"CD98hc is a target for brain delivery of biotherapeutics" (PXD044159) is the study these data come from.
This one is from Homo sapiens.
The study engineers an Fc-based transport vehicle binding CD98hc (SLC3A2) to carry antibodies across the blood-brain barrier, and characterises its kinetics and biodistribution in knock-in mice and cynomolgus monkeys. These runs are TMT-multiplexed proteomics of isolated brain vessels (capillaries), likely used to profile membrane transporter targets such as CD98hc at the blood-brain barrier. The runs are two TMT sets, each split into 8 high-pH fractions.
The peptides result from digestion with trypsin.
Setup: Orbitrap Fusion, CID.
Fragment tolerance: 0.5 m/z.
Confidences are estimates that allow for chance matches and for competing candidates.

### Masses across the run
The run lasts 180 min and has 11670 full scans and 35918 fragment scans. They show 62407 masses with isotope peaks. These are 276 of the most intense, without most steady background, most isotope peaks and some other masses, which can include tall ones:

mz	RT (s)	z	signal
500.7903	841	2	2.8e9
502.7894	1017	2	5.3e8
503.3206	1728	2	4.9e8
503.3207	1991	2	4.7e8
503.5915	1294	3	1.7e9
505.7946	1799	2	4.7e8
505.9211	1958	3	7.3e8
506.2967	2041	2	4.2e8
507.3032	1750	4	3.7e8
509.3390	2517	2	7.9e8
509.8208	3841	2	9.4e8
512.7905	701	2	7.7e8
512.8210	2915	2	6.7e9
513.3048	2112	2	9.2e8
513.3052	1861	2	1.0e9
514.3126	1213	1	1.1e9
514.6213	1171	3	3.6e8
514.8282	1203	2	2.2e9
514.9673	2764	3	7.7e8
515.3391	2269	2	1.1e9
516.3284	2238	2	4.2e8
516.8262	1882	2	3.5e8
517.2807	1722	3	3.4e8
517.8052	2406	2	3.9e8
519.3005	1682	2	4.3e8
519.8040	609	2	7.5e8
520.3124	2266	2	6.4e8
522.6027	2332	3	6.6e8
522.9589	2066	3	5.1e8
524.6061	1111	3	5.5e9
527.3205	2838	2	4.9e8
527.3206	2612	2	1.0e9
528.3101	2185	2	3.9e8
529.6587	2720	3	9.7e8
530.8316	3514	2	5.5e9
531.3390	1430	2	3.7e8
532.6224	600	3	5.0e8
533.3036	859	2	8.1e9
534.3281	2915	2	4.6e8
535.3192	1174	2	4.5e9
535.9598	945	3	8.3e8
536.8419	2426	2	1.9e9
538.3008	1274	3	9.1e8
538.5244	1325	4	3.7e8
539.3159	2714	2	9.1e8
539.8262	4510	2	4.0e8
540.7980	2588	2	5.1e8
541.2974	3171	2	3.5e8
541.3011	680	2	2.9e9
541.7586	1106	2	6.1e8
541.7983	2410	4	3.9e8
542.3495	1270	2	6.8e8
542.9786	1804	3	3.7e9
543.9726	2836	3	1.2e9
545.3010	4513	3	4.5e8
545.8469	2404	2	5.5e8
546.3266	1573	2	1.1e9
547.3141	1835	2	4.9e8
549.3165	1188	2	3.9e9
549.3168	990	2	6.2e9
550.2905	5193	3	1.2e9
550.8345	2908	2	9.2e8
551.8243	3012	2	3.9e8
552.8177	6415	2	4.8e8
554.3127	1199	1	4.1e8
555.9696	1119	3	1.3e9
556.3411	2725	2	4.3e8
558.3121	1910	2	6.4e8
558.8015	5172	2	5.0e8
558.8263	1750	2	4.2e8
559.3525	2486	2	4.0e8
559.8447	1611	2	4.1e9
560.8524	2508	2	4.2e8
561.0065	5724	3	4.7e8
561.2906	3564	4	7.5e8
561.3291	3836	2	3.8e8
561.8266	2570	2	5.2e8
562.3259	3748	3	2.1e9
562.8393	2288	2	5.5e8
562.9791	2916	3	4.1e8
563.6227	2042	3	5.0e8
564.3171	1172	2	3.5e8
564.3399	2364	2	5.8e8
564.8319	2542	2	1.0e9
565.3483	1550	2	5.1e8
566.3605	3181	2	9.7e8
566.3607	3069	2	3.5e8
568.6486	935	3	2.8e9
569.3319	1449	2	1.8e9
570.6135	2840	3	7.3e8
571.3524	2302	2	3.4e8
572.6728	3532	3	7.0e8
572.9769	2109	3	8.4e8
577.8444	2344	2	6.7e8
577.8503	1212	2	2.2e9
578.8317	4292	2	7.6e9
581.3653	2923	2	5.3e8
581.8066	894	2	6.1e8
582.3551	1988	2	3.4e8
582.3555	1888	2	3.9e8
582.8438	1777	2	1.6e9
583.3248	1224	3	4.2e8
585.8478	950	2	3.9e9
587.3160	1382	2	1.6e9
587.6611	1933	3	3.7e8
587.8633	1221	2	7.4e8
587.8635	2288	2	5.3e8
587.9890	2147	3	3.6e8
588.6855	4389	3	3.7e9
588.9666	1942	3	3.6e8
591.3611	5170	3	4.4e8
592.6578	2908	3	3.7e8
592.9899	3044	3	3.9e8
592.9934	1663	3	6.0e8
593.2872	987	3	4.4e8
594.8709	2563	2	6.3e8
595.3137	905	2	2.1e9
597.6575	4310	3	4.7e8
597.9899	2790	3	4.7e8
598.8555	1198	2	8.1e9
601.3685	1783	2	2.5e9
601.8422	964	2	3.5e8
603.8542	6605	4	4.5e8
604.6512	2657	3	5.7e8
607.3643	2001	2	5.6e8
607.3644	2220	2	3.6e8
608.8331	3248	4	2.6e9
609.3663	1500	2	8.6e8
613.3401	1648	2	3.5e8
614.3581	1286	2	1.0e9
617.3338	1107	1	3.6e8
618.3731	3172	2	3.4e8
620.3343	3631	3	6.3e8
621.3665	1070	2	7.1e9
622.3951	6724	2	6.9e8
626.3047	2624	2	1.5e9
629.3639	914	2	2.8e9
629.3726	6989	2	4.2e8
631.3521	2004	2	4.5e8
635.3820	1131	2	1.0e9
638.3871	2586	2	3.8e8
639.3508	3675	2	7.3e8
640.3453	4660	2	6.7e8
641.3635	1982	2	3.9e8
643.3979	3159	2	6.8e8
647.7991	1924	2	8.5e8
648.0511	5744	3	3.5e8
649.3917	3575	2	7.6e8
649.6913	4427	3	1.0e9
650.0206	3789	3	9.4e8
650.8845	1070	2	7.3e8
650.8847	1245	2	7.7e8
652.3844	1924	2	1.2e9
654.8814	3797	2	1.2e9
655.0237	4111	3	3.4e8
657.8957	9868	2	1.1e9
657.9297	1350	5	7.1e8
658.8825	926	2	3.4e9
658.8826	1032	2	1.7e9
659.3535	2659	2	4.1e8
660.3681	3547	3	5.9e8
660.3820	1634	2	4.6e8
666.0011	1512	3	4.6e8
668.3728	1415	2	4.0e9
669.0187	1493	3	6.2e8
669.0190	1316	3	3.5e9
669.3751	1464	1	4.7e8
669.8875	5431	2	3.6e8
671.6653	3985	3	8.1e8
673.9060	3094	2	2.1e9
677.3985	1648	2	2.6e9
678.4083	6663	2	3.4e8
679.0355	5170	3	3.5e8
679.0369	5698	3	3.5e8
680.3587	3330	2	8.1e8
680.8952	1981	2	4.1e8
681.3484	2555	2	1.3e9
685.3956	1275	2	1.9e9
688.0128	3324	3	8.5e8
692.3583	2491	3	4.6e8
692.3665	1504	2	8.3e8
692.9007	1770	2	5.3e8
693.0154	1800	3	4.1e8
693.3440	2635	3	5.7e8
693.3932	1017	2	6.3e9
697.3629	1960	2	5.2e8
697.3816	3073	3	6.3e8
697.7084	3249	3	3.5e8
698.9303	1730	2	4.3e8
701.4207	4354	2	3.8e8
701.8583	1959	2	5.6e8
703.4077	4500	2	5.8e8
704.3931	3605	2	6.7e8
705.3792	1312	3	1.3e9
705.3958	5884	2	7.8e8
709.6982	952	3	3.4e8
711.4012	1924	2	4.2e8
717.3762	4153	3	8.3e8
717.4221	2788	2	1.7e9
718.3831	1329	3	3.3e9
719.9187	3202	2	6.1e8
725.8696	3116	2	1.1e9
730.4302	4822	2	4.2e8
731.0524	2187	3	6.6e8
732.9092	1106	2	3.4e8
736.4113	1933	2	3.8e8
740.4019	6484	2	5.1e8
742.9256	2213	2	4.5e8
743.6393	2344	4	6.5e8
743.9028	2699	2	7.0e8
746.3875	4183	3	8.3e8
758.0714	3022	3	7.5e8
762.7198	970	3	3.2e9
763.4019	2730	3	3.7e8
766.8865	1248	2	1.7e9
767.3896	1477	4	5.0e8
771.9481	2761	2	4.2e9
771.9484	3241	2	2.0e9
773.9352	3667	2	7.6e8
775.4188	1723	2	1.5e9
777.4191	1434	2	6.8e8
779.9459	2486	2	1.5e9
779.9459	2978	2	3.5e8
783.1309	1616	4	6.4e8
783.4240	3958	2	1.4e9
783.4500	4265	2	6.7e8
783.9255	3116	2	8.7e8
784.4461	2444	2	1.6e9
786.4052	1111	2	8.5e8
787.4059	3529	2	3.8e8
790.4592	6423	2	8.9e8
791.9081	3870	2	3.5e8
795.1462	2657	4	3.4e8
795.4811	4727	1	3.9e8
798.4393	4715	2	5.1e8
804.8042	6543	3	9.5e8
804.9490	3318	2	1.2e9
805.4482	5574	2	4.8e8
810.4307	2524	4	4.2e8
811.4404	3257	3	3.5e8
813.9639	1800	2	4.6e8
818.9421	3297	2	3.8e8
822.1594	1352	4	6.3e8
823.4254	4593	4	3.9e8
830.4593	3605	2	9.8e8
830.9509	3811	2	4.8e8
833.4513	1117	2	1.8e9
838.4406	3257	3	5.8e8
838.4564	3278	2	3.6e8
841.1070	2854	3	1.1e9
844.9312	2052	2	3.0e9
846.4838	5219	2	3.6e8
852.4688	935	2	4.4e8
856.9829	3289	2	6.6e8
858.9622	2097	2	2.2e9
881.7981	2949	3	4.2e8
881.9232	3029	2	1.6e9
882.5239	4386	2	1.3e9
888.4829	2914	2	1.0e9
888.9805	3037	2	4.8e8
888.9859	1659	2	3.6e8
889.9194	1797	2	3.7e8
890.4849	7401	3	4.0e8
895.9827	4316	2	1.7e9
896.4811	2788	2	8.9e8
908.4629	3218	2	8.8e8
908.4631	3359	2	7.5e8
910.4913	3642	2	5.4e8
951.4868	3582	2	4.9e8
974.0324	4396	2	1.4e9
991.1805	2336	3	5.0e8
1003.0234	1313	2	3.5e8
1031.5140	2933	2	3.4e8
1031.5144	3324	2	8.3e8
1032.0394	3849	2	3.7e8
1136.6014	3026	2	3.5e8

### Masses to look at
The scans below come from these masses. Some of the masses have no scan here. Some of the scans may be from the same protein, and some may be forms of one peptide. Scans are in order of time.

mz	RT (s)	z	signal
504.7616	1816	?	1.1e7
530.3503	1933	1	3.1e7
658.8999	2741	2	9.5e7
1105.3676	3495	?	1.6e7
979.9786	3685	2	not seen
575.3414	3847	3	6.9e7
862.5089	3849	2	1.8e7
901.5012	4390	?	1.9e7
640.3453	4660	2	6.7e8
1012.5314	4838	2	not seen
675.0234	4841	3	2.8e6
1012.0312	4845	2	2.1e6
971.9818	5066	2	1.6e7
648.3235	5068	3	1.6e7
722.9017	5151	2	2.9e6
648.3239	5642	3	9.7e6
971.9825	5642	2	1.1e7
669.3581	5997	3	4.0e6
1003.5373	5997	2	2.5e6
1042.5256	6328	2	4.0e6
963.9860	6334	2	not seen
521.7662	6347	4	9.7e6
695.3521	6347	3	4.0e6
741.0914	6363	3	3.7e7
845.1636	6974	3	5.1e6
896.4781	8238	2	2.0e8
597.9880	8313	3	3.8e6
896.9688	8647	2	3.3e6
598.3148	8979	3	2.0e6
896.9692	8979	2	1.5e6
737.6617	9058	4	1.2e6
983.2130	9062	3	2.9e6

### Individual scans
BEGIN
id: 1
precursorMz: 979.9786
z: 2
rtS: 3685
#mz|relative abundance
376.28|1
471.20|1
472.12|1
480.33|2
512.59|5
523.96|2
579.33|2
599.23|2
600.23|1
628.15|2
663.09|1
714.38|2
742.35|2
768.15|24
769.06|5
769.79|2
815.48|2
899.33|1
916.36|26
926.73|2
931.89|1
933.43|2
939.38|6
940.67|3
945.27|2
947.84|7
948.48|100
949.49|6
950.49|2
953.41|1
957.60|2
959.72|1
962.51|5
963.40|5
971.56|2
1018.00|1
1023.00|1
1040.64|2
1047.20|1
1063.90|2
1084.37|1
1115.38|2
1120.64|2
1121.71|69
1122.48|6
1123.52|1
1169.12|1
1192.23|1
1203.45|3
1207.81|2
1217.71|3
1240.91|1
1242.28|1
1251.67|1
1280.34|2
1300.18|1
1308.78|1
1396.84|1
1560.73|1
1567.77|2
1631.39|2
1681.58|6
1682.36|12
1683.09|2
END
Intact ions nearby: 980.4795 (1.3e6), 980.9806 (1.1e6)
Peak assignments:
b3 +(tmt)-SYV	579.33
b7	939.38
Putative IDs:
  (tmt)-SYVSSGEM(ox)M(ox)VGGLAPGR - low, 50%
  (tmt)-SYVSSGEMM(ox)VGGLAP(ox)GR - very low, 5%
From: Glial fibrillary acidic protein (GFAP, P14136), if the peptide is right

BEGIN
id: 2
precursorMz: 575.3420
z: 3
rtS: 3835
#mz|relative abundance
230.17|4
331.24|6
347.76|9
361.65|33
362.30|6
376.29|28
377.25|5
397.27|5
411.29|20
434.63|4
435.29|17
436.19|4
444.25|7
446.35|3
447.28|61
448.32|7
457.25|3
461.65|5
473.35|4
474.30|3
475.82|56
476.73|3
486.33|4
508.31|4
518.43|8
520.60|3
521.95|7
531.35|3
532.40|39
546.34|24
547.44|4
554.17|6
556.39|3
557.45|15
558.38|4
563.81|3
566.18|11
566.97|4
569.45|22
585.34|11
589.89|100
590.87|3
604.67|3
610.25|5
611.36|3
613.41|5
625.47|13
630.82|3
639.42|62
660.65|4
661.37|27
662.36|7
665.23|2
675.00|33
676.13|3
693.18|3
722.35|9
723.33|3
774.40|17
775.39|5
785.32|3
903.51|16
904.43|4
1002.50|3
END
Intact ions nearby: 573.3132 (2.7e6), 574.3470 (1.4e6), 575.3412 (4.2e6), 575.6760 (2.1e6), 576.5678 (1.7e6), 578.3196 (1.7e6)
Peak assignments:
y1 +K(tmt)	376.29
y2 +A	447.28
y3 +V	546.34
y4 +D	661.37
y5 +L	774.40
y6 +E	903.51
y7 +V	1002.50
b2 +(tmt)-QQ	486.33
b3 +V	585.34
b4 +H	722.35
b4++	361.65
b5++ +V	411.29
b6++ +E	475.82
b7++ +L	532.40
b8++ +D	589.89
b9++ +V	639.42
b10++ +A	675.00
a3	557.45
p-H2O+++	569.45
y1 isotope	377.25
y2 isotope	448.32
y3 isotope	547.44
y4 isotope	662.36
b4 isotope	723.33
y5 isotope	775.39
y6 isotope	904.43
Putative IDs:
  (tmt)-QQVHVELDVAK(tmt) - very high, 99%
From: Glial fibrillary acidic protein (GFAP, P14136)

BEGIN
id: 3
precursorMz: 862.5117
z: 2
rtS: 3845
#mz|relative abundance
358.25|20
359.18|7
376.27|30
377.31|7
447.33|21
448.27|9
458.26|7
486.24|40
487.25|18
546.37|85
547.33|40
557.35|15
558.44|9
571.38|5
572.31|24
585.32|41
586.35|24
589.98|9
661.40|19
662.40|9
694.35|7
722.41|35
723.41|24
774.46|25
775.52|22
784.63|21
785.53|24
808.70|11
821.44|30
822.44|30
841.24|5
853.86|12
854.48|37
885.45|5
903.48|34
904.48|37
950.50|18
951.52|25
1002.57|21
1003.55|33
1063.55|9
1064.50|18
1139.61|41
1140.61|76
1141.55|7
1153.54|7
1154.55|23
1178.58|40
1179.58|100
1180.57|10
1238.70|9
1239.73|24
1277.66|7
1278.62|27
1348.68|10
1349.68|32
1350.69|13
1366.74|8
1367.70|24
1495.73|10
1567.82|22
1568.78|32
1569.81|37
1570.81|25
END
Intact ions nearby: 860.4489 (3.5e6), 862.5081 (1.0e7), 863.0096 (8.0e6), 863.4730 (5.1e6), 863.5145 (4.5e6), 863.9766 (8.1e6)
Same neutral mass as scan 2, in a different charge state and at about the same time. Shared peaks include that scan's b8++, y1, y2, y3, y4, y5, y6 and y7.
Peak assignments:
y1 +K(tmt)	376.27
y2 +A	447.33
y3 +V	546.37
y4 +D	661.40
y5 +L	774.46
y6 +E	903.48
y7 +V	1002.57
y8 +H	1139.61
y9 +V	1238.70
y10 +Q	1366.74
b2 +(tmt)-QQ	486.24
b3 +V	585.32
b4 +H	722.41
b5 +V	821.44
b6 +E	950.50
b7 +L	1063.55
b8 +D	1178.58
b8++	589.98
b9 +V	1277.66
b10 +A	1348.68
y6-H2O	885.45
y10-NH3	1349.68
a2	458.26
a3	557.35
a4	694.35
b1 or y1-H2O	358.25
p-NH3++	854.48
y1 isotope	377.31
b2 isotope	487.25
y3 isotope	547.33
y4 isotope	662.40
y10-NH3 isotope	1350.69
Putative IDs:
  (tmt)-QQVHVELDVAK(tmt) - very high, 99%
From: Glial fibrillary acidic protein (GFAP, P14136)

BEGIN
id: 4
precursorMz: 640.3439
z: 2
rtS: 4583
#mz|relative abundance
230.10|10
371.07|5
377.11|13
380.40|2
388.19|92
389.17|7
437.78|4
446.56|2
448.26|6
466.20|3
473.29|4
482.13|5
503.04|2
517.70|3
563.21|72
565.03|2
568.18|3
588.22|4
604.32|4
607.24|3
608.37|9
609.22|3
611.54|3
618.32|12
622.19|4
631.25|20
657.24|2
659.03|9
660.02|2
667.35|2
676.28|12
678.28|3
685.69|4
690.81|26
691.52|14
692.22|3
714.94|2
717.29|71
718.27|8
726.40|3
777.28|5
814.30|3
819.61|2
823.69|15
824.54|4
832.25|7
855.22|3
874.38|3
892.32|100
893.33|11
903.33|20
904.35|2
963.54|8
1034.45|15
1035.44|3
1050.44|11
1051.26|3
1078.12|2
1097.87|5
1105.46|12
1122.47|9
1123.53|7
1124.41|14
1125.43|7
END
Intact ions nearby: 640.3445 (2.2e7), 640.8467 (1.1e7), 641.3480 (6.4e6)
Peak assignments:
y4	388.19
y6 +TD	604.32
y7 +L	717.29
y8 +D	832.25
y9 +A	903.33
b1 +(tmt)-F	377.11
b2 +A	448.26
b3 +D	563.21
b4 +L	676.28
b5 +T	777.28
b6 +D	892.32
b7 +A	963.54
b8 +A	1034.45
b9 +A	1105.46
y4-NH3	371.07
y8-H2O	814.30
b6-H2O	874.38
p-H2O++	631.25
y4 isotope	389.17
y7 isotope	718.27
b6 isotope	893.33
y9 isotope	904.35
b8 isotope	1035.44
Putative IDs:
  (tmt)-FADLTDAAAR - very high, 99%
From: Glial fibrillary acidic protein (GFAP, P14136)

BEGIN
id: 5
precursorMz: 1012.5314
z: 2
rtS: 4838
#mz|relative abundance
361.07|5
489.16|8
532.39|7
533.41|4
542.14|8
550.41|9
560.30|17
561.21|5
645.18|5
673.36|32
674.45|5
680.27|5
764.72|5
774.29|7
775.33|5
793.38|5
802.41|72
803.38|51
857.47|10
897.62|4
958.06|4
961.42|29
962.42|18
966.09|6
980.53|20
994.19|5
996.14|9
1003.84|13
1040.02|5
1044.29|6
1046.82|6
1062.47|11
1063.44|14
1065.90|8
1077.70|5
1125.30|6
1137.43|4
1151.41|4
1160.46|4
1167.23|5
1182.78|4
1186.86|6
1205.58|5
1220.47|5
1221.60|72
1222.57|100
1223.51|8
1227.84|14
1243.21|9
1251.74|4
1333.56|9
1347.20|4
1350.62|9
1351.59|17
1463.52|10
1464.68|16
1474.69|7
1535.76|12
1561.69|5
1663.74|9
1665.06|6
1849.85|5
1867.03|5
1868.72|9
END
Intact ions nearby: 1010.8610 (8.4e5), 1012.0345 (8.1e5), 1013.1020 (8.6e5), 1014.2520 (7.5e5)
Peak assignments: no assignments
Putative IDs: no reliable match

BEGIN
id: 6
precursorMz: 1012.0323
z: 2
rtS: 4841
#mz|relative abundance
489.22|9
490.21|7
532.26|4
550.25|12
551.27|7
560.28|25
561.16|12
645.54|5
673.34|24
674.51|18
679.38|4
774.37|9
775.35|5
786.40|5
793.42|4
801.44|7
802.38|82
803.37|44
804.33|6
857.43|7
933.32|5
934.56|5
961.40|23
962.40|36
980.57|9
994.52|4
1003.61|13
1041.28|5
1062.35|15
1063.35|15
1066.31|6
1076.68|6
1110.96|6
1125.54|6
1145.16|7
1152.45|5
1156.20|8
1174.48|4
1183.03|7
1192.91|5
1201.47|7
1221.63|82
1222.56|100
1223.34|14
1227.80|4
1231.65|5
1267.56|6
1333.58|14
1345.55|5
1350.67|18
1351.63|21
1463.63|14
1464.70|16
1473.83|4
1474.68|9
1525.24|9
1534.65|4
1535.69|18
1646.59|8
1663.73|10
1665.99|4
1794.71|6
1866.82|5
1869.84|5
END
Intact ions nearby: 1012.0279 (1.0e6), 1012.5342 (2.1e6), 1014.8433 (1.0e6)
Peak assignments:
y3 +SSK(tmt)	550.25
y4 +E	679.38
y5 +N	793.42
y7 +PA	961.40
y9 +PY	1221.63
y10 +E	1350.67
y11 +L	1463.63
y12 +A	1534.65
b2 +(tmt)-MQ	489.22
b3 +A	560.28
b4 +L	673.34
b5 +E	802.38
y10-NH3	1333.58
a5	774.37
b3 isotope	561.16
b5 isotope	803.37
Putative IDs:
  (tmt)-MQALEPYPANESSK(tmt) - very high, 99%
From: mRNA cap guanine-N(7) methyltransferase (RNMT, O43148)

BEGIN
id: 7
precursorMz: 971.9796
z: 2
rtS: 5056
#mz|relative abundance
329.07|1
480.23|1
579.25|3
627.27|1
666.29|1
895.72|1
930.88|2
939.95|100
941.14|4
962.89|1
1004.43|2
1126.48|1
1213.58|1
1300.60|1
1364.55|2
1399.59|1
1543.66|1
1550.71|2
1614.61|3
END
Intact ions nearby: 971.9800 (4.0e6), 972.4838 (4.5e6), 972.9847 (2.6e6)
Peak assignments:
y3 +PGR	329.07
y7	627.27
y10 +MM(ox)V	1004.43
y14	1364.55
b2 +(tmt)-SY	480.23
b3 +V	579.25
b4 +S	666.29
b13	1543.66
b14 +A	1614.61
Putative IDs:
  (tmt)-SYVSSGEMM(ox)VGGLAPGR - low, 55%
  (tmt)-SYVSSGEM(ox)MVGGLAPGR - very low, 35%
From: Glial fibrillary acidic protein (GFAP, P14136)

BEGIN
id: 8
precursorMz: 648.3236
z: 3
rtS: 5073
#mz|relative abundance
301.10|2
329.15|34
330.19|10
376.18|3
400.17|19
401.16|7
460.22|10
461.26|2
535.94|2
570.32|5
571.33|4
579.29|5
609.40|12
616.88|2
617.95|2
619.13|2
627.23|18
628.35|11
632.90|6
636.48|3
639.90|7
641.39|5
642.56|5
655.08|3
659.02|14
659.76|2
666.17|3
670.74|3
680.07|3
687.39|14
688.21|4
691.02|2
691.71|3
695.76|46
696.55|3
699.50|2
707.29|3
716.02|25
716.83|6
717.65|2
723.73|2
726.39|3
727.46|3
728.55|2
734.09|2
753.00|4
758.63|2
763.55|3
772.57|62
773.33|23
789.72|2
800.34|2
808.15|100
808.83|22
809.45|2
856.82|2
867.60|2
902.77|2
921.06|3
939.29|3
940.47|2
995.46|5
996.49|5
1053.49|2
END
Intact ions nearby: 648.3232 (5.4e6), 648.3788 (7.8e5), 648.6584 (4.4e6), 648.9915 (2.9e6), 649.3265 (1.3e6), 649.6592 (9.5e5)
Peak assignments:
y3 +PGR	329.15
y4 +A	400.17
y6 +GL	570.32
y7 +G	627.23
y8 +V	726.39
b3 +(tmt)-SYV	579.29
b9++	609.40
b10++ +V	659.02
b11++ +G	687.39
b12++ +G	716.02
b13++ +L	772.57
b14++ +A	808.15
y4 isotope	401.16
Putative IDs:
  (tmt)-SYVSSGEMM(ox)VGGLAPGR - moderate, 80%
  (tmt)-SYVSSGEM(ox)MVGGLAPGR - very low, 10%
From: Glial fibrillary acidic protein (GFAP, P14136)

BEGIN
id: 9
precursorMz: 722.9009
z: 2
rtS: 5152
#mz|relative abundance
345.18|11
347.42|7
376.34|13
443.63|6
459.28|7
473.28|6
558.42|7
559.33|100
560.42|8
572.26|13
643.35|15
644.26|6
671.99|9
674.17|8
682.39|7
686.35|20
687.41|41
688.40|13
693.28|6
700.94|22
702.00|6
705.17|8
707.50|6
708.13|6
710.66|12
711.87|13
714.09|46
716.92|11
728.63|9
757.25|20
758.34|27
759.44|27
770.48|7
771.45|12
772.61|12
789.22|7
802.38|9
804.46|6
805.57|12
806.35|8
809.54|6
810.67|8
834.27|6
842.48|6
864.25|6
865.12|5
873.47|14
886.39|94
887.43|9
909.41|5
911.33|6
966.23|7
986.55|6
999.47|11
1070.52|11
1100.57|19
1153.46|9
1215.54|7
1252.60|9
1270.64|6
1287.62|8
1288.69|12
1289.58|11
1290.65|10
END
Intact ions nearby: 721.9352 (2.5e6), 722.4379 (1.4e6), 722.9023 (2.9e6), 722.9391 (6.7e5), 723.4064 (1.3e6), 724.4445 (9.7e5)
Peak assignments:
y5	559.33
y7 +QD	802.38
y8 +A	873.47
y9 +L	986.55
y10 +N	1100.57
b1 +(tmt)-D	345.18
b2 +N	459.28
b3 +L	572.26
b4 +A	643.35
b5 +Q	771.45
b6 +D	886.39
b7 +L	999.47
b8 +A	1070.52
b10 +TV	1270.64
b10-H2O	1252.60
p-H2O++	714.09
y5 isotope	560.42
b4 isotope	644.26
b6 isotope	887.43
Putative IDs:
  (tmt)-DNLAQDLATVR - very high, 99%
From: Glial fibrillary acidic protein (GFAP, P14136)

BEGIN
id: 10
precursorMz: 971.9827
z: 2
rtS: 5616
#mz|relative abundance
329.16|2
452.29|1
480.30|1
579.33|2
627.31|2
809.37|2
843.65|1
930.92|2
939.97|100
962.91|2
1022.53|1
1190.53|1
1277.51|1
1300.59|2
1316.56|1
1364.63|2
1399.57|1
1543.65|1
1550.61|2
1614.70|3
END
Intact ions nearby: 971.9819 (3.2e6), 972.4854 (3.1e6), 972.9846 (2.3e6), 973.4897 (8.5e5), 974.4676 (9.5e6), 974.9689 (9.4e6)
Peak assignments:
y3 +PGR	329.16
y7	627.31
y14	1364.63
b3 +(tmt)-SYV	579.33
b10	1316.56
b13 +GGL	1543.65
b14 +A	1614.70
Putative IDs:
  (tmt)-SYVSSGEM(ox)MVGGLAPGR - low, 50%
  (tmt)-SYVSSGEMM(ox)VGGLAPGR - low, 40%
From: Glial fibrillary acidic protein (GFAP, P14136)

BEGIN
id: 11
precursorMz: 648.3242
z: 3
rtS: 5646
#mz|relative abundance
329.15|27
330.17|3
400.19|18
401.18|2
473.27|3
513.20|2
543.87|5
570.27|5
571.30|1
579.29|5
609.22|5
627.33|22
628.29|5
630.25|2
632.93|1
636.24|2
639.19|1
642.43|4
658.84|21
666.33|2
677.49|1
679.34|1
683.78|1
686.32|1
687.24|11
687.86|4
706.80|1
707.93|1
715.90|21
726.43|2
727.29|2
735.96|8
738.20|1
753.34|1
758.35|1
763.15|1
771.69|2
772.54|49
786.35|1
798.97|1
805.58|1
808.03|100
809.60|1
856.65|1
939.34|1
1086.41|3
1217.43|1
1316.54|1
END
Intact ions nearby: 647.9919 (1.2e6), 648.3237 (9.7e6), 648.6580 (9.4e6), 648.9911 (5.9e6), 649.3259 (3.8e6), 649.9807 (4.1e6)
Peak assignments:
y3 +PGR	329.15
y4 +A	400.19
y6 +GL	570.27
y7 +G	627.33
y8 +V	726.43
b3 +(tmt)-SYV	579.29
b4 +S	666.33
b8	1086.41
b8++	543.87
b10 +MV	1316.54
b10++	658.84
b11++ +G	687.24
b12++ +G	715.90
b13++ +L	772.54
b14++ +A	808.03
p-H2O+++	642.43
y4 isotope	401.18
y6 isotope	571.30
y7 isotope	628.29
Putative IDs:
  (tmt)-SYVSSGEM(ox)MVGGLAPGR - high, 95%
From: Glial fibrillary acidic protein (GFAP, P14136)

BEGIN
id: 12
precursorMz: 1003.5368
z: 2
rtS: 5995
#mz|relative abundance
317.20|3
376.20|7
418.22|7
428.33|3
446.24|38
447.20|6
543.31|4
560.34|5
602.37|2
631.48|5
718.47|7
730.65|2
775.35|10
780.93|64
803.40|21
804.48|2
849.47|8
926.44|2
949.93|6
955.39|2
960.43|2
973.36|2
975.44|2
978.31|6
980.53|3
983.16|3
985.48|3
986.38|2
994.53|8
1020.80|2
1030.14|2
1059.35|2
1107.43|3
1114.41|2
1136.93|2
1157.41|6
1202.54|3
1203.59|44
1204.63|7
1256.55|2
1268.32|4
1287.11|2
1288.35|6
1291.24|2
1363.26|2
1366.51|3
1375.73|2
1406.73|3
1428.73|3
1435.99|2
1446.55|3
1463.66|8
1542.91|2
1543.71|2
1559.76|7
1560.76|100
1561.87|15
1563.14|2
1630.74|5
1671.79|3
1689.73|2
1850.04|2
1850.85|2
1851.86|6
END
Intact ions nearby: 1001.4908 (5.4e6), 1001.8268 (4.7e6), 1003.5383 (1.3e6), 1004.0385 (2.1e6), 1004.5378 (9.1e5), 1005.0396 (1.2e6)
Peak assignments:
y1 +K(tmt)	376.20
y3 +LA	560.34
y4 +A	631.48
y5 +S	718.47
y6 +M	849.47
y7 +E	978.31
y9 +PQ	1203.59
y9++	602.37
y10 +Y	1366.51
y11 +P	1463.66
y12 +P	1560.76
y12++	780.93
y13 +E	1689.73
b1 +(tmt)-S	317.20
b2 +E	446.24
b5 +PPY	803.40
b8 +PQE	1157.41
b10 +MS	1375.73
b11 +A	1446.55
b12 +L	1559.76
b13 +A	1630.74
y7-H2O	960.43
y13-H2O	1671.79
b2-H2O	428.33
b11-H2O	1428.73
a2	418.22
a5	775.35
p-H2O++	994.53
b5 isotope	804.48
y9 isotope	1204.63
y12 isotope	1561.87
Putative IDs:
  (tmt)-SEPPYPQEMSALAK(tmt) - very high, 99%
From: Ribosomal protein S6 kinase alpha-5 (RPS6KA5, O75582)

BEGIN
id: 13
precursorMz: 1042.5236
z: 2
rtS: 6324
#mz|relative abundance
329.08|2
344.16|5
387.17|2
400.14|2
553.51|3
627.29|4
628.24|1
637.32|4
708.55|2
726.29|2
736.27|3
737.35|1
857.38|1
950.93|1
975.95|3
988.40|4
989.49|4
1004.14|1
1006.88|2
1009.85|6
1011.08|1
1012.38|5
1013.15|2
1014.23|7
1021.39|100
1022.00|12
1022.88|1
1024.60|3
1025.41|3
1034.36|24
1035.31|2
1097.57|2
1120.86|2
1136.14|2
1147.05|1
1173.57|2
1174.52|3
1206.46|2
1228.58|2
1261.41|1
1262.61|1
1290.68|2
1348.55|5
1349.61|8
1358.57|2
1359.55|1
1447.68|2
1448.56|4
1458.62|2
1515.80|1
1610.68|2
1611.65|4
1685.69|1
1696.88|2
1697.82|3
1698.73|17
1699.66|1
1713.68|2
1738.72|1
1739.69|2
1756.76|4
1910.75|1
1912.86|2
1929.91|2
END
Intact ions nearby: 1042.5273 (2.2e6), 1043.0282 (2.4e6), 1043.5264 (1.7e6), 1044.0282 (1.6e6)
Peak assignments:
y4	400.14
y7 +GGL	627.29
y10 +MMV	988.40
y12 +GE	1174.52
y14 +SS	1348.55
y16 +YV	1610.68
y17 +S	1697.82
b3 +(tmt)-R(cit)SY	637.32
b4 +V	736.27
b10	1358.57
p-NH3++	1034.36
y7 isotope	628.24
b4 isotope	737.35
b10 isotope	1359.55
Putative IDs:
  (tmt)-R(cit)SYVSSGEMMVGGLAPGR - high, 90%
From: Glial fibrillary acidic protein (GFAP, P14136)

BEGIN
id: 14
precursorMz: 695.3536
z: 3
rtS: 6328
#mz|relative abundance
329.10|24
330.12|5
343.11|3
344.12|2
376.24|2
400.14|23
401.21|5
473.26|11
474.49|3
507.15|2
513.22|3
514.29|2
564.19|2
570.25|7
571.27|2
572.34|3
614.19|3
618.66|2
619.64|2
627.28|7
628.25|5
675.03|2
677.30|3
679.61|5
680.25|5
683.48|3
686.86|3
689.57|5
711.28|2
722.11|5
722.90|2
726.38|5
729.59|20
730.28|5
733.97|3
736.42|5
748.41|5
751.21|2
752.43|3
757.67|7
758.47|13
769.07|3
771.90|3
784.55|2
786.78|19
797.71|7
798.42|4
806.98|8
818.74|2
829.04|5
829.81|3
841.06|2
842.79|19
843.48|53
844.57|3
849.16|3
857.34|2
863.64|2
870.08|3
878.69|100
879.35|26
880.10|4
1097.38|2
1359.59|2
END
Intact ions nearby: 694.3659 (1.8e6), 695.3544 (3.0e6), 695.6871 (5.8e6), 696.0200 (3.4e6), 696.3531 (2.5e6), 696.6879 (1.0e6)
The same neutral mass as scan 13, in a different charge state and at about the same time. Shared peaks include scan 13's b4, y4 and y7.
Peak assignments:
y3 +PGR	329.10
y4 +A	400.14
y5 +L	513.22
y6 +G	570.25
y7 +G	627.28
y8 +V	726.38
y9 +M	857.34
b4	736.42
b9++	614.19
b11++ +MV	729.59
b13++ +GG	786.78
b14++ +L	842.79
b15++ +A	878.69
y4 isotope	401.21
y6 isotope	571.27
Putative IDs:
  (tmt)-R(cit)SYVSSGEMMVGGLAPGR - high, 85%
From: Glial fibrillary acidic protein (GFAP, P14136)

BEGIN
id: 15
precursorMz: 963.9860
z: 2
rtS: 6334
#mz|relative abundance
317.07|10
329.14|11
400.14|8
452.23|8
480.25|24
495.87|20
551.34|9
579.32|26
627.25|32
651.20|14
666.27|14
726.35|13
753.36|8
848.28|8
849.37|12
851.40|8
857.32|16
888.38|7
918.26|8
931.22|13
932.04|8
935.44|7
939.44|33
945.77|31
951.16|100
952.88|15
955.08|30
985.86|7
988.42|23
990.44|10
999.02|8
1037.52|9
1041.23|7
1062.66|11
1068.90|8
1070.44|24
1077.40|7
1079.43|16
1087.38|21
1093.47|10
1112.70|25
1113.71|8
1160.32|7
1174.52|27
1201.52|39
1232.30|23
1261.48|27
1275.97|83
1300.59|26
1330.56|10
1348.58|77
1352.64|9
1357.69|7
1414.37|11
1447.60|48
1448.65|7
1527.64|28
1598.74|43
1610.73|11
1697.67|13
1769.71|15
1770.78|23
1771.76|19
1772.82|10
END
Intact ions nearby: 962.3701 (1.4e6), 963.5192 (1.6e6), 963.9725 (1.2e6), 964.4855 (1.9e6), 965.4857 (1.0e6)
Compared with scan 11, the neutral mass is about 15.99 Da lighter. The peaks in common include scan 11's b3, b4, y3, y4, y7 and y8. Moved by the same mass: that scan's b8 to 1070.44, b10 to 1300.59.
Peak assignments:
y3 +PGR	329.14
y4 +A	400.14
y7 +GGL	627.25
y8 +V	726.35
y9 +M	857.32
y10 +M	988.42
y12 +GE	1174.52
y13 +S	1261.48
y14 +S	1348.58
y15 +V	1447.60
y16 +Y	1610.73
b1 +(tmt)-S	317.07
b2 +Y	480.25
b3 +V	579.32
b4 +S	666.27
b5 +S	753.36
b7 +GE	939.44
b8 +M	1070.44
b9 +M	1201.52
b10 +V	1300.59
b11 +G	1357.69
b13 +GL	1527.64
b14 +A	1598.74
y14-H2O	1330.56
a2	452.23
a3	551.34
p-H2O++	955.08
y15 isotope	1448.65
Putative IDs:
  (tmt)-SYVSSGEMMVGGLAPGR - very high, 99%
From: Glial fibrillary acidic protein (GFAP, P14136)

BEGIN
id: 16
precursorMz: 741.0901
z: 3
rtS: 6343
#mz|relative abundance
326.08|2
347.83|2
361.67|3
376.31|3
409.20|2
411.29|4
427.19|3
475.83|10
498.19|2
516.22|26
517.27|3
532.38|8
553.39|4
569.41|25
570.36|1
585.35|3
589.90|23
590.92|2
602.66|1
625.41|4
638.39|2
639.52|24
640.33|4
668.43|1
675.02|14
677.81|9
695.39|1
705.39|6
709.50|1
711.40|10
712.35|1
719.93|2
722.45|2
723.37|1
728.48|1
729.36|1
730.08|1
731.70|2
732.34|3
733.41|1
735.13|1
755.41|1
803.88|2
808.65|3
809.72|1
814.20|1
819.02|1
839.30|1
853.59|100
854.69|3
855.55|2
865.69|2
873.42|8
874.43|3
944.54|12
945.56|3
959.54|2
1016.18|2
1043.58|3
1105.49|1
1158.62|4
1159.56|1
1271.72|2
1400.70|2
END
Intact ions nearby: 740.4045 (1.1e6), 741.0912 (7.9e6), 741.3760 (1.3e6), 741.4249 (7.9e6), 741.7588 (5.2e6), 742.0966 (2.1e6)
Relative to scan 3, this peptide measures about 497.24 Da heavier. The peaks in common include scan 3's b3, b4 and b8++. Shifted by that mass: that scan's y1 to 873.42 (y6 here), y2 to 944.54 (y7 here), y3 to 1043.58 (y8 here), y4 to 1158.62 (y9 here), y5 to 1271.72 (y10 here).
Peak assignments:
y5	516.22
y6 +K(tmt)	873.42
y7 +A	944.54
y8 +V	1043.58
y9 +D	1158.62
y10 +L	1271.72
y11 +E	1400.70
b3 +(tmt)-QQV	585.35
b4 +H	722.45
b4++	361.67
b5++ +V	411.29
b6++ +E	475.83
b7++ +L	532.38
b8++ +D	589.90
b9++ +V	639.52
b10++ +A	675.02
b11++ +K(tmt)	853.59
b11+++	569.41
b14+++ +PDL	677.81
b15+++ +T	711.40
y5-H2O	498.19
b4-NH3	705.39
y5 isotope	517.27
y6 isotope	874.43
y7 isotope	945.56
y9 isotope	1159.56
Putative IDs:
  (tmt)-QQVHVELDVAK(tmt)PDLTA - very high, 99%
From: Glial fibrillary acidic protein (GFAP, P14136)

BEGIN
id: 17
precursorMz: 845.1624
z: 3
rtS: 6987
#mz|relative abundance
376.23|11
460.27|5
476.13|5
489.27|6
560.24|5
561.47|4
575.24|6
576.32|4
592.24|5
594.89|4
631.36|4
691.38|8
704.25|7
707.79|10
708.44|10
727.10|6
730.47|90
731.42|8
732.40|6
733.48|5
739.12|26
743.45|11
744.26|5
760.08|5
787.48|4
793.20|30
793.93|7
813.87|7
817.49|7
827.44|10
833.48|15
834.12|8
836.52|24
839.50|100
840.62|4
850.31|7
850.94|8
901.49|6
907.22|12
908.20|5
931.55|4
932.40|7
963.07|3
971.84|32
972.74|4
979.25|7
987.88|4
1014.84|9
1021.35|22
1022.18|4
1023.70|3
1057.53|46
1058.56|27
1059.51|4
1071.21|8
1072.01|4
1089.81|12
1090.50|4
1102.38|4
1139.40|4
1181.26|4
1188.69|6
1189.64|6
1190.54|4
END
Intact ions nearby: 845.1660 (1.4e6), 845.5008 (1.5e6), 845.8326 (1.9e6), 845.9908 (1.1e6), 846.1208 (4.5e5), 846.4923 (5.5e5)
Peak assignments:
y1 +K(tmt)	376.23
y2 +L	489.27
y4 +AA	631.36
y8	1057.53
y9++ +K(tmt)	707.79
y10++ +A	743.45
y11++ +V	793.20
y13++ +LD	907.22
y14++ +E	971.84
y15++ +V	1021.35
y16++ +H	1089.81
b5	592.24
b11++	739.12
b12++ +P	787.48
b14++ +DL	901.49
y6-H2O	827.44
b4-NH3	476.13
b5-NH3	575.24
b6-NH3	704.25
b8-NH3	932.40
p-H2O+++	839.50
y8 isotope	1058.56
Putative IDs:
  QQVHVELDVAK(tmt)PDLTAALK(tmt) - very high, 99%
From: Glial fibrillary acidic protein (GFAP, P14136)

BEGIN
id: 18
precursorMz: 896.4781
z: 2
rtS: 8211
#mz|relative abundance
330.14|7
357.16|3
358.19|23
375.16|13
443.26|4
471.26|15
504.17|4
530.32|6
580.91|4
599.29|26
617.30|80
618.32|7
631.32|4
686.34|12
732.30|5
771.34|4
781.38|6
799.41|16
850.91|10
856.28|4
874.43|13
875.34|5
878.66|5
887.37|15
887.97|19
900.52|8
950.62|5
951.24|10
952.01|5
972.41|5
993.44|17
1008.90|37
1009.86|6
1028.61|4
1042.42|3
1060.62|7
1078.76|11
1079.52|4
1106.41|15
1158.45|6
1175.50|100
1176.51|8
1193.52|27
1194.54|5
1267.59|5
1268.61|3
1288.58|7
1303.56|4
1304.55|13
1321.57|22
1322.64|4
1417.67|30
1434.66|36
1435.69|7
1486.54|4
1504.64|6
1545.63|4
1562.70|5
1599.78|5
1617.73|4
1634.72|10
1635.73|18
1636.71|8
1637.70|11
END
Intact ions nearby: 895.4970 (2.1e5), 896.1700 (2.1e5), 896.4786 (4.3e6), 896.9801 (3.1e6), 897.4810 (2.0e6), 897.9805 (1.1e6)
Peak assignments:
y3 +SLR	375.16
y4 +E	504.17
y5 +L	617.30
y6 +D	732.30
y8 +TC(cam)	993.44
y9 +L	1106.41
y10 +S	1193.52
y11 +Q	1321.57
y12 +L	1434.66
b1 +(tmt)-Q	358.19
b2 +L	471.26
b3 +Q	599.29
b4 +S	686.34
b5 +L	799.41
b6 +T	900.52
b7 +C(cam)	1060.62
b8 +D	1175.50
b9 +L	1288.58
b10 +E	1417.67
b11 +S	1504.64
b12 +L	1617.73
y3-H2O	357.16
y7-H2O	874.43
y11-H2O	1303.56
y11-NH3	1304.55
b5-H2O	781.38
b7-H2O	1042.42
b8-NH3	1158.45
b12-H2O	1599.78
a1	330.14
a2	443.26
a5	771.34
p-H2O++	887.37
y5 isotope	618.32
y10 isotope	1194.54
y11 isotope	1322.64
y12 isotope	1435.69
Putative IDs:
  (tmt)-QLQSLTC(cam)DLESLR - very high, 99%
From: Glial fibrillary acidic protein (GFAP, P14136)

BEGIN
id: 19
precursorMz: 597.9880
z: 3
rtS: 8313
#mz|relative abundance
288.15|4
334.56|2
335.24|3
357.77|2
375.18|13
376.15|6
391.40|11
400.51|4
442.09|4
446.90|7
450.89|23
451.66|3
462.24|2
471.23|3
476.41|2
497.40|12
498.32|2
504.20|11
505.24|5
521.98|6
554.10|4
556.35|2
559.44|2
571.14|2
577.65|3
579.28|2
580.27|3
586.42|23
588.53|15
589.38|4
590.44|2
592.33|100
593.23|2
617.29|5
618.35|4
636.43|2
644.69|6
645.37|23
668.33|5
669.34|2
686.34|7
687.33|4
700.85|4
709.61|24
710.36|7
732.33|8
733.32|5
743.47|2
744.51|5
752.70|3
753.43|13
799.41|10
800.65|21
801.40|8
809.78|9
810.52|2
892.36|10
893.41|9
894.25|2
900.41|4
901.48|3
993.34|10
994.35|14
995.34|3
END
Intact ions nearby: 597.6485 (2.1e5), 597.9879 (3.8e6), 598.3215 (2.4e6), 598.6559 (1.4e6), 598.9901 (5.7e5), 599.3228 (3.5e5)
The same neutral mass as scan 18, at another charge, but 2 min later. The peaks in common include scan 18's b4, b5, b6, y3, y4, y5, y6 and y8.
Peak assignments:
y2 +LR	288.15
y3 +S	375.18
y4 +E	504.20
y5 +L	617.29
y6 +D	732.33
y7 +C(cam)	892.36
y8 +T	993.34
y8++	497.40
b2 +(tmt)-QL	471.23
b4 +QS	686.34
b5 +L	799.41
b6 +T	900.41
b6++	450.89
b12++	809.78
b4-H2O	668.33
b12-H2O++	800.65
b8++ or y10-H2O++	588.53
p-H2O+++	592.33
y4 isotope	505.24
b4 isotope	687.33
Putative IDs:
  (tmt)-QLQSLTC(cam)DLESLR - very high, 99%
From: Glial fibrillary acidic protein (GFAP, P14136)

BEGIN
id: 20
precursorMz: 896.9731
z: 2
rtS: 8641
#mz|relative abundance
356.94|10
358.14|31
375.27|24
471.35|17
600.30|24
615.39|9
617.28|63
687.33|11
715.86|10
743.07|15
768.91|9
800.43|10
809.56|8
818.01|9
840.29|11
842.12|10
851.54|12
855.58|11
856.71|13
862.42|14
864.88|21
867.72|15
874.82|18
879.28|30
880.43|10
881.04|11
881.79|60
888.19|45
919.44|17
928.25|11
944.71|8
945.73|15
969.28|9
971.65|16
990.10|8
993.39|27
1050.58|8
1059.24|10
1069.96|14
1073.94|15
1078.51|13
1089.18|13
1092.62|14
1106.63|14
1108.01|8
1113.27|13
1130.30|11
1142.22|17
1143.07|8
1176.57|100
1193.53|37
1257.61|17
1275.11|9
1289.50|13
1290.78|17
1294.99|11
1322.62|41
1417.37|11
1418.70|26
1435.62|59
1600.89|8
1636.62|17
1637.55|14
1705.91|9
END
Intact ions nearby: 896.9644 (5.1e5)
Compared with scan 19, this peptide measures about 0.99 Da heavier. Shared peaks include that scan's b2, y3, y5 and y8.
Peak assignments:
y3 +SLR	375.27
y5 +LE	617.28
y8 +TC(cam)D	993.39
y9 +L	1106.63
y10 +S	1193.53
y11 +Q(deam)	1322.62
y12 +L	1435.62
b1 +(tmt)-Q	358.14
b2 +L	471.35
b3 +Q(deam)	600.30
b4 +S	687.33
b5 +L	800.43
b8 +TC(cam)D	1176.57
b9 +L	1289.50
b10 +E	1418.70
p-H2O++	888.19
Putative IDs:
  (tmt)-QLQ(deam)SLTC(cam)DLESLR - very high, 99%
From: Glial fibrillary acidic protein (GFAP, P14136)

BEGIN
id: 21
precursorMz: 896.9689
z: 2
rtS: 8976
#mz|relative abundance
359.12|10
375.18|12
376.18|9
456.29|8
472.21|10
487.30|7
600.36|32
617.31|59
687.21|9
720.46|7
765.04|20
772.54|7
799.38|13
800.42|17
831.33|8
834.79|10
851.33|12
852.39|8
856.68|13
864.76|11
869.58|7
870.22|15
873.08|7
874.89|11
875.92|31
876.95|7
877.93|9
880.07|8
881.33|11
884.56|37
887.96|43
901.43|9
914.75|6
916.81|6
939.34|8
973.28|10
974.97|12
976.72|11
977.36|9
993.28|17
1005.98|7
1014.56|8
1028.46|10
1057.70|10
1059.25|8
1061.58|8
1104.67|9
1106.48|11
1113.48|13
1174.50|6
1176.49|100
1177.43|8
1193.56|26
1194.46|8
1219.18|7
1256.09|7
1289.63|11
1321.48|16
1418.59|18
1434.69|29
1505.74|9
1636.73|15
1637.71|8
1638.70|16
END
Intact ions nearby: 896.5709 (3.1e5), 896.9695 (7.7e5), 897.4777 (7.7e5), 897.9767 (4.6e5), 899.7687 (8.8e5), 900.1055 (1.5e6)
The same precursor as scan 20, but 6 min later. A modification may sit on another residue here, which would move the fragments between the two sites. Shared peaks include scan 20's b8, b9, b10, y3, y5, y8, y9 and y10.
Peak assignments:
y3 +SLR	375.18
y5 +LE	617.31
y8 +TC(cam)D	993.28
y9 +L	1106.48
y10 +S	1193.56
y11 +Q	1321.48
y12 +L	1434.69
b1 +(tmt)-Q(deam)	359.12
b2 +L	472.21
b3 +Q	600.36
b4 +S	687.21
b5 +L	800.42
b6 +T	901.43
b7 +C(cam)	1061.58
b8 +D	1176.49
b9 +L	1289.63
b10 +E	1418.59
b11 +S	1505.74
y4-NH3	487.30
a5	772.54
p-H2O++	887.96
b8 isotope	1177.43
y10 isotope	1194.46
Putative IDs:
  (tmt)-Q(deam)LQSLTC(cam)DLESLR - very high, 99%
From: Glial fibrillary acidic protein (GFAP, P14136)

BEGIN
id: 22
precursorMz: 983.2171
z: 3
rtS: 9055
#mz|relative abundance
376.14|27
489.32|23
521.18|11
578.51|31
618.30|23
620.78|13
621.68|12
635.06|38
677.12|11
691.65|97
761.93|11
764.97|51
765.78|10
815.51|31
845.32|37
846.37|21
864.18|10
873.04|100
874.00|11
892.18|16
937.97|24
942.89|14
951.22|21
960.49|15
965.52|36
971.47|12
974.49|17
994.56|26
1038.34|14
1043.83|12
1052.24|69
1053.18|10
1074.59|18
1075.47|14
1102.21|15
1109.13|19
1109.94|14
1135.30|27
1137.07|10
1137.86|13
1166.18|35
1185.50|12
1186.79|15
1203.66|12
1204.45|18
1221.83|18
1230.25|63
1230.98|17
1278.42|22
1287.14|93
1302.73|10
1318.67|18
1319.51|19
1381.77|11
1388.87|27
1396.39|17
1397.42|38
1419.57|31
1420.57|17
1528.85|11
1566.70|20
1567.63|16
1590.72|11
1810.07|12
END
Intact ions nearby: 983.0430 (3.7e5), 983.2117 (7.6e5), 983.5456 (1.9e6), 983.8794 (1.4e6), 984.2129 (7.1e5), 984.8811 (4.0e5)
Peak assignments:
y1 +K(tmt)	376.14
y2 +I	489.32
y3 +E	618.30
y5 +NL	845.32
y6 +D	960.49
y7 +N	1074.59
y8 +E	1203.66
y9 +D	1318.67
y10 +T	1419.57
y11 +F	1566.70
b5++	521.18
b6++ +N	578.51
b7++ +L	635.06
b8 +L	1381.77
b8++	691.65
b9 +F	1528.85
b9++	764.97
b11++ +TD	873.04
b12++ +E	937.97
b13++ +N	994.56
b14++ +D	1052.24
b15++ +N	1109.13
b17++ +LE	1230.25
b18++ +I	1287.14
y8-H2O	1185.50
b10++ or b3	815.51
y5 isotope	846.37
y7 isotope	1075.47
y9 isotope	1319.51
y10 isotope	1420.57
y11 isotope	1567.63
Putative IDs:
  (tmt)-DLK(tmt)PENLLFTDENDNLEIK(tmt) - very high, 99%
From: Ribosomal protein S6 kinase alpha-5 (RPS6KA5, O75582)

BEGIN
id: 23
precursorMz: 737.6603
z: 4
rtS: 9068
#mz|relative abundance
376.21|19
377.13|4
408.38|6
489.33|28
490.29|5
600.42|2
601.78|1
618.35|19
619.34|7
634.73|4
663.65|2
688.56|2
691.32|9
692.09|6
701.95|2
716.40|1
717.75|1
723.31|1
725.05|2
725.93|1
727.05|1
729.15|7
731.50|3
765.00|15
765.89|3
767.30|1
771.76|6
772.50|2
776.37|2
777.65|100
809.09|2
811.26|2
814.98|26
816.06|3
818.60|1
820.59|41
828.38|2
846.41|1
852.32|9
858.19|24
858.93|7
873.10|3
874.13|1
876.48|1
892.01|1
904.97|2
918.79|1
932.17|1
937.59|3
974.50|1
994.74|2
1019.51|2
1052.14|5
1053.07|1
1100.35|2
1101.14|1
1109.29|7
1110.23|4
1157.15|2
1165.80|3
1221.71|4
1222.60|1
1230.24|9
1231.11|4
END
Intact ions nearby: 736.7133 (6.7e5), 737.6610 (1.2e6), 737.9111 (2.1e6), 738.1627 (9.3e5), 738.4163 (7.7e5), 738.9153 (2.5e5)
The same neutral mass as scan 22, at another charge and at about the same time. The peaks in common include that scan's b12++, b13++, b14++, b15++, b17++, y1, y2 and y3.
Peak assignments:
y1 +K(tmt)	376.21
y2 +I	489.33
y3 +E	618.35
y4 +L	731.50
b3++ +(tmt)-DLK(tmt)	408.38
b8++	691.32
b9++ +F	765.00
b11++ +TD	873.10
b12++ +E	937.59
b13++ +N	994.74
b14++ +D	1052.14
b15++ +N	1109.29
b16++ +L	1165.80
b16+++	777.65
b17++ +E	1230.24
b17+++	820.59
y3-H2O	600.42
y1 isotope	377.13
y2 isotope	490.29
y3 isotope	619.34
Putative IDs:
  (tmt)-DLK(tmt)PENLLFTDENDNLEIK(tmt) - very high, 99%
From: Ribosomal protein S6 kinase alpha-5 (RPS6KA5, O75582)

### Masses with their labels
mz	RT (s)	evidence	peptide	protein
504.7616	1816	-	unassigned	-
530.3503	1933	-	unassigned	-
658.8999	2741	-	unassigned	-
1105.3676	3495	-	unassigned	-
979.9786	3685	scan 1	(tmt)-SYVSSGEM(ox)M(ox)VGGLAPGR (only a guess)	GFAP, if the peptide is right
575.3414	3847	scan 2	(tmt)-QQVHVELDVAK(tmt)	GFAP
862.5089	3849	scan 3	(tmt)-QQVHVELDVAK(tmt)	GFAP
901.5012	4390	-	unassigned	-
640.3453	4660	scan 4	(tmt)-FADLTDAAAR	GFAP
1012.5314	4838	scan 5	unassigned	-
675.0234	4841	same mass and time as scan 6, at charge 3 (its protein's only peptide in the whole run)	(tmt)-MQALEPYPANESSK(tmt)	RNMT (rests on one peptide)
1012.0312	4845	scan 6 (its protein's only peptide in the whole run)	(tmt)-MQALEPYPANESSK(tmt)	RNMT (rests on one peptide)
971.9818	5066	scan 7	(tmt)-SYVSSGEMM(ox)VGGLAPGR (site uncertain)	GFAP
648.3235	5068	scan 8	(tmt)-SYVSSGEMM(ox)VGGLAPGR (site uncertain)	GFAP
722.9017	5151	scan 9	(tmt)-DNLAQDLATVR	GFAP
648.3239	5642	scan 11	(tmt)-SYVSSGEM(ox)MVGGLAPGR	GFAP
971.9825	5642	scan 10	(tmt)-SYVSSGEM(ox)MVGGLAPGR (site uncertain)	GFAP
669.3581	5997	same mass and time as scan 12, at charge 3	(tmt)-SEPPYPQEMSALAK(tmt)	RPS6KA5
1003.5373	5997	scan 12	(tmt)-SEPPYPQEMSALAK(tmt)	RPS6KA5
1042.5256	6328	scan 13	(tmt)-R(cit)SYVSSGEMMVGGLAPGR	GFAP
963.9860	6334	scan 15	(tmt)-SYVSSGEMMVGGLAPGR	GFAP
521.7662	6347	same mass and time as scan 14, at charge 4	(tmt)-R(cit)SYVSSGEMMVGGLAPGR	GFAP
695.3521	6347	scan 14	(tmt)-R(cit)SYVSSGEMMVGGLAPGR	GFAP
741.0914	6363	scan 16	(tmt)-QQVHVELDVAK(tmt)PDLTA	GFAP
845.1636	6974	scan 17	QQVHVELDVAK(tmt)PDLTAALK(tmt)	GFAP
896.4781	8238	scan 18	(tmt)-QLQSLTC(cam)DLESLR	GFAP
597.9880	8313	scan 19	(tmt)-QLQSLTC(cam)DLESLR	GFAP
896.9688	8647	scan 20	(tmt)-QLQ(deam)SLTC(cam)DLESLR	GFAP
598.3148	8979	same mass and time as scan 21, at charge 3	(tmt)-Q(deam)LQSLTC(cam)DLESLR	GFAP
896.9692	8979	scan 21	(tmt)-Q(deam)LQSLTC(cam)DLESLR	GFAP
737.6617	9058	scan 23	(tmt)-DLK(tmt)PENLLFTDENDNLEIK(tmt)	RPS6KA5
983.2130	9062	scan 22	(tmt)-DLK(tmt)PENLLFTDENDNLEIK(tmt)	RPS6KA5

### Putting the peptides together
- Scans 2, 3, 4, 7, 8, 9, 10, 11, 13, 14, 15, 16, 17, 18, 19, 20 and 21: 8 peptides of Glial fibrillary acidic protein (GFAP, P14136). These scans cover residues 12-29, 142-152, 218-236, 261-270 and 288-300 of its 432 residues. Scan 1 may belong here too.
- Scans 12, 22 and 23: 2 peptides of Ribosomal protein S6 kinase alpha-5 (RPS6KA5, O75582). These scans cover residues 274-287 and 544-562 of its 802 residues.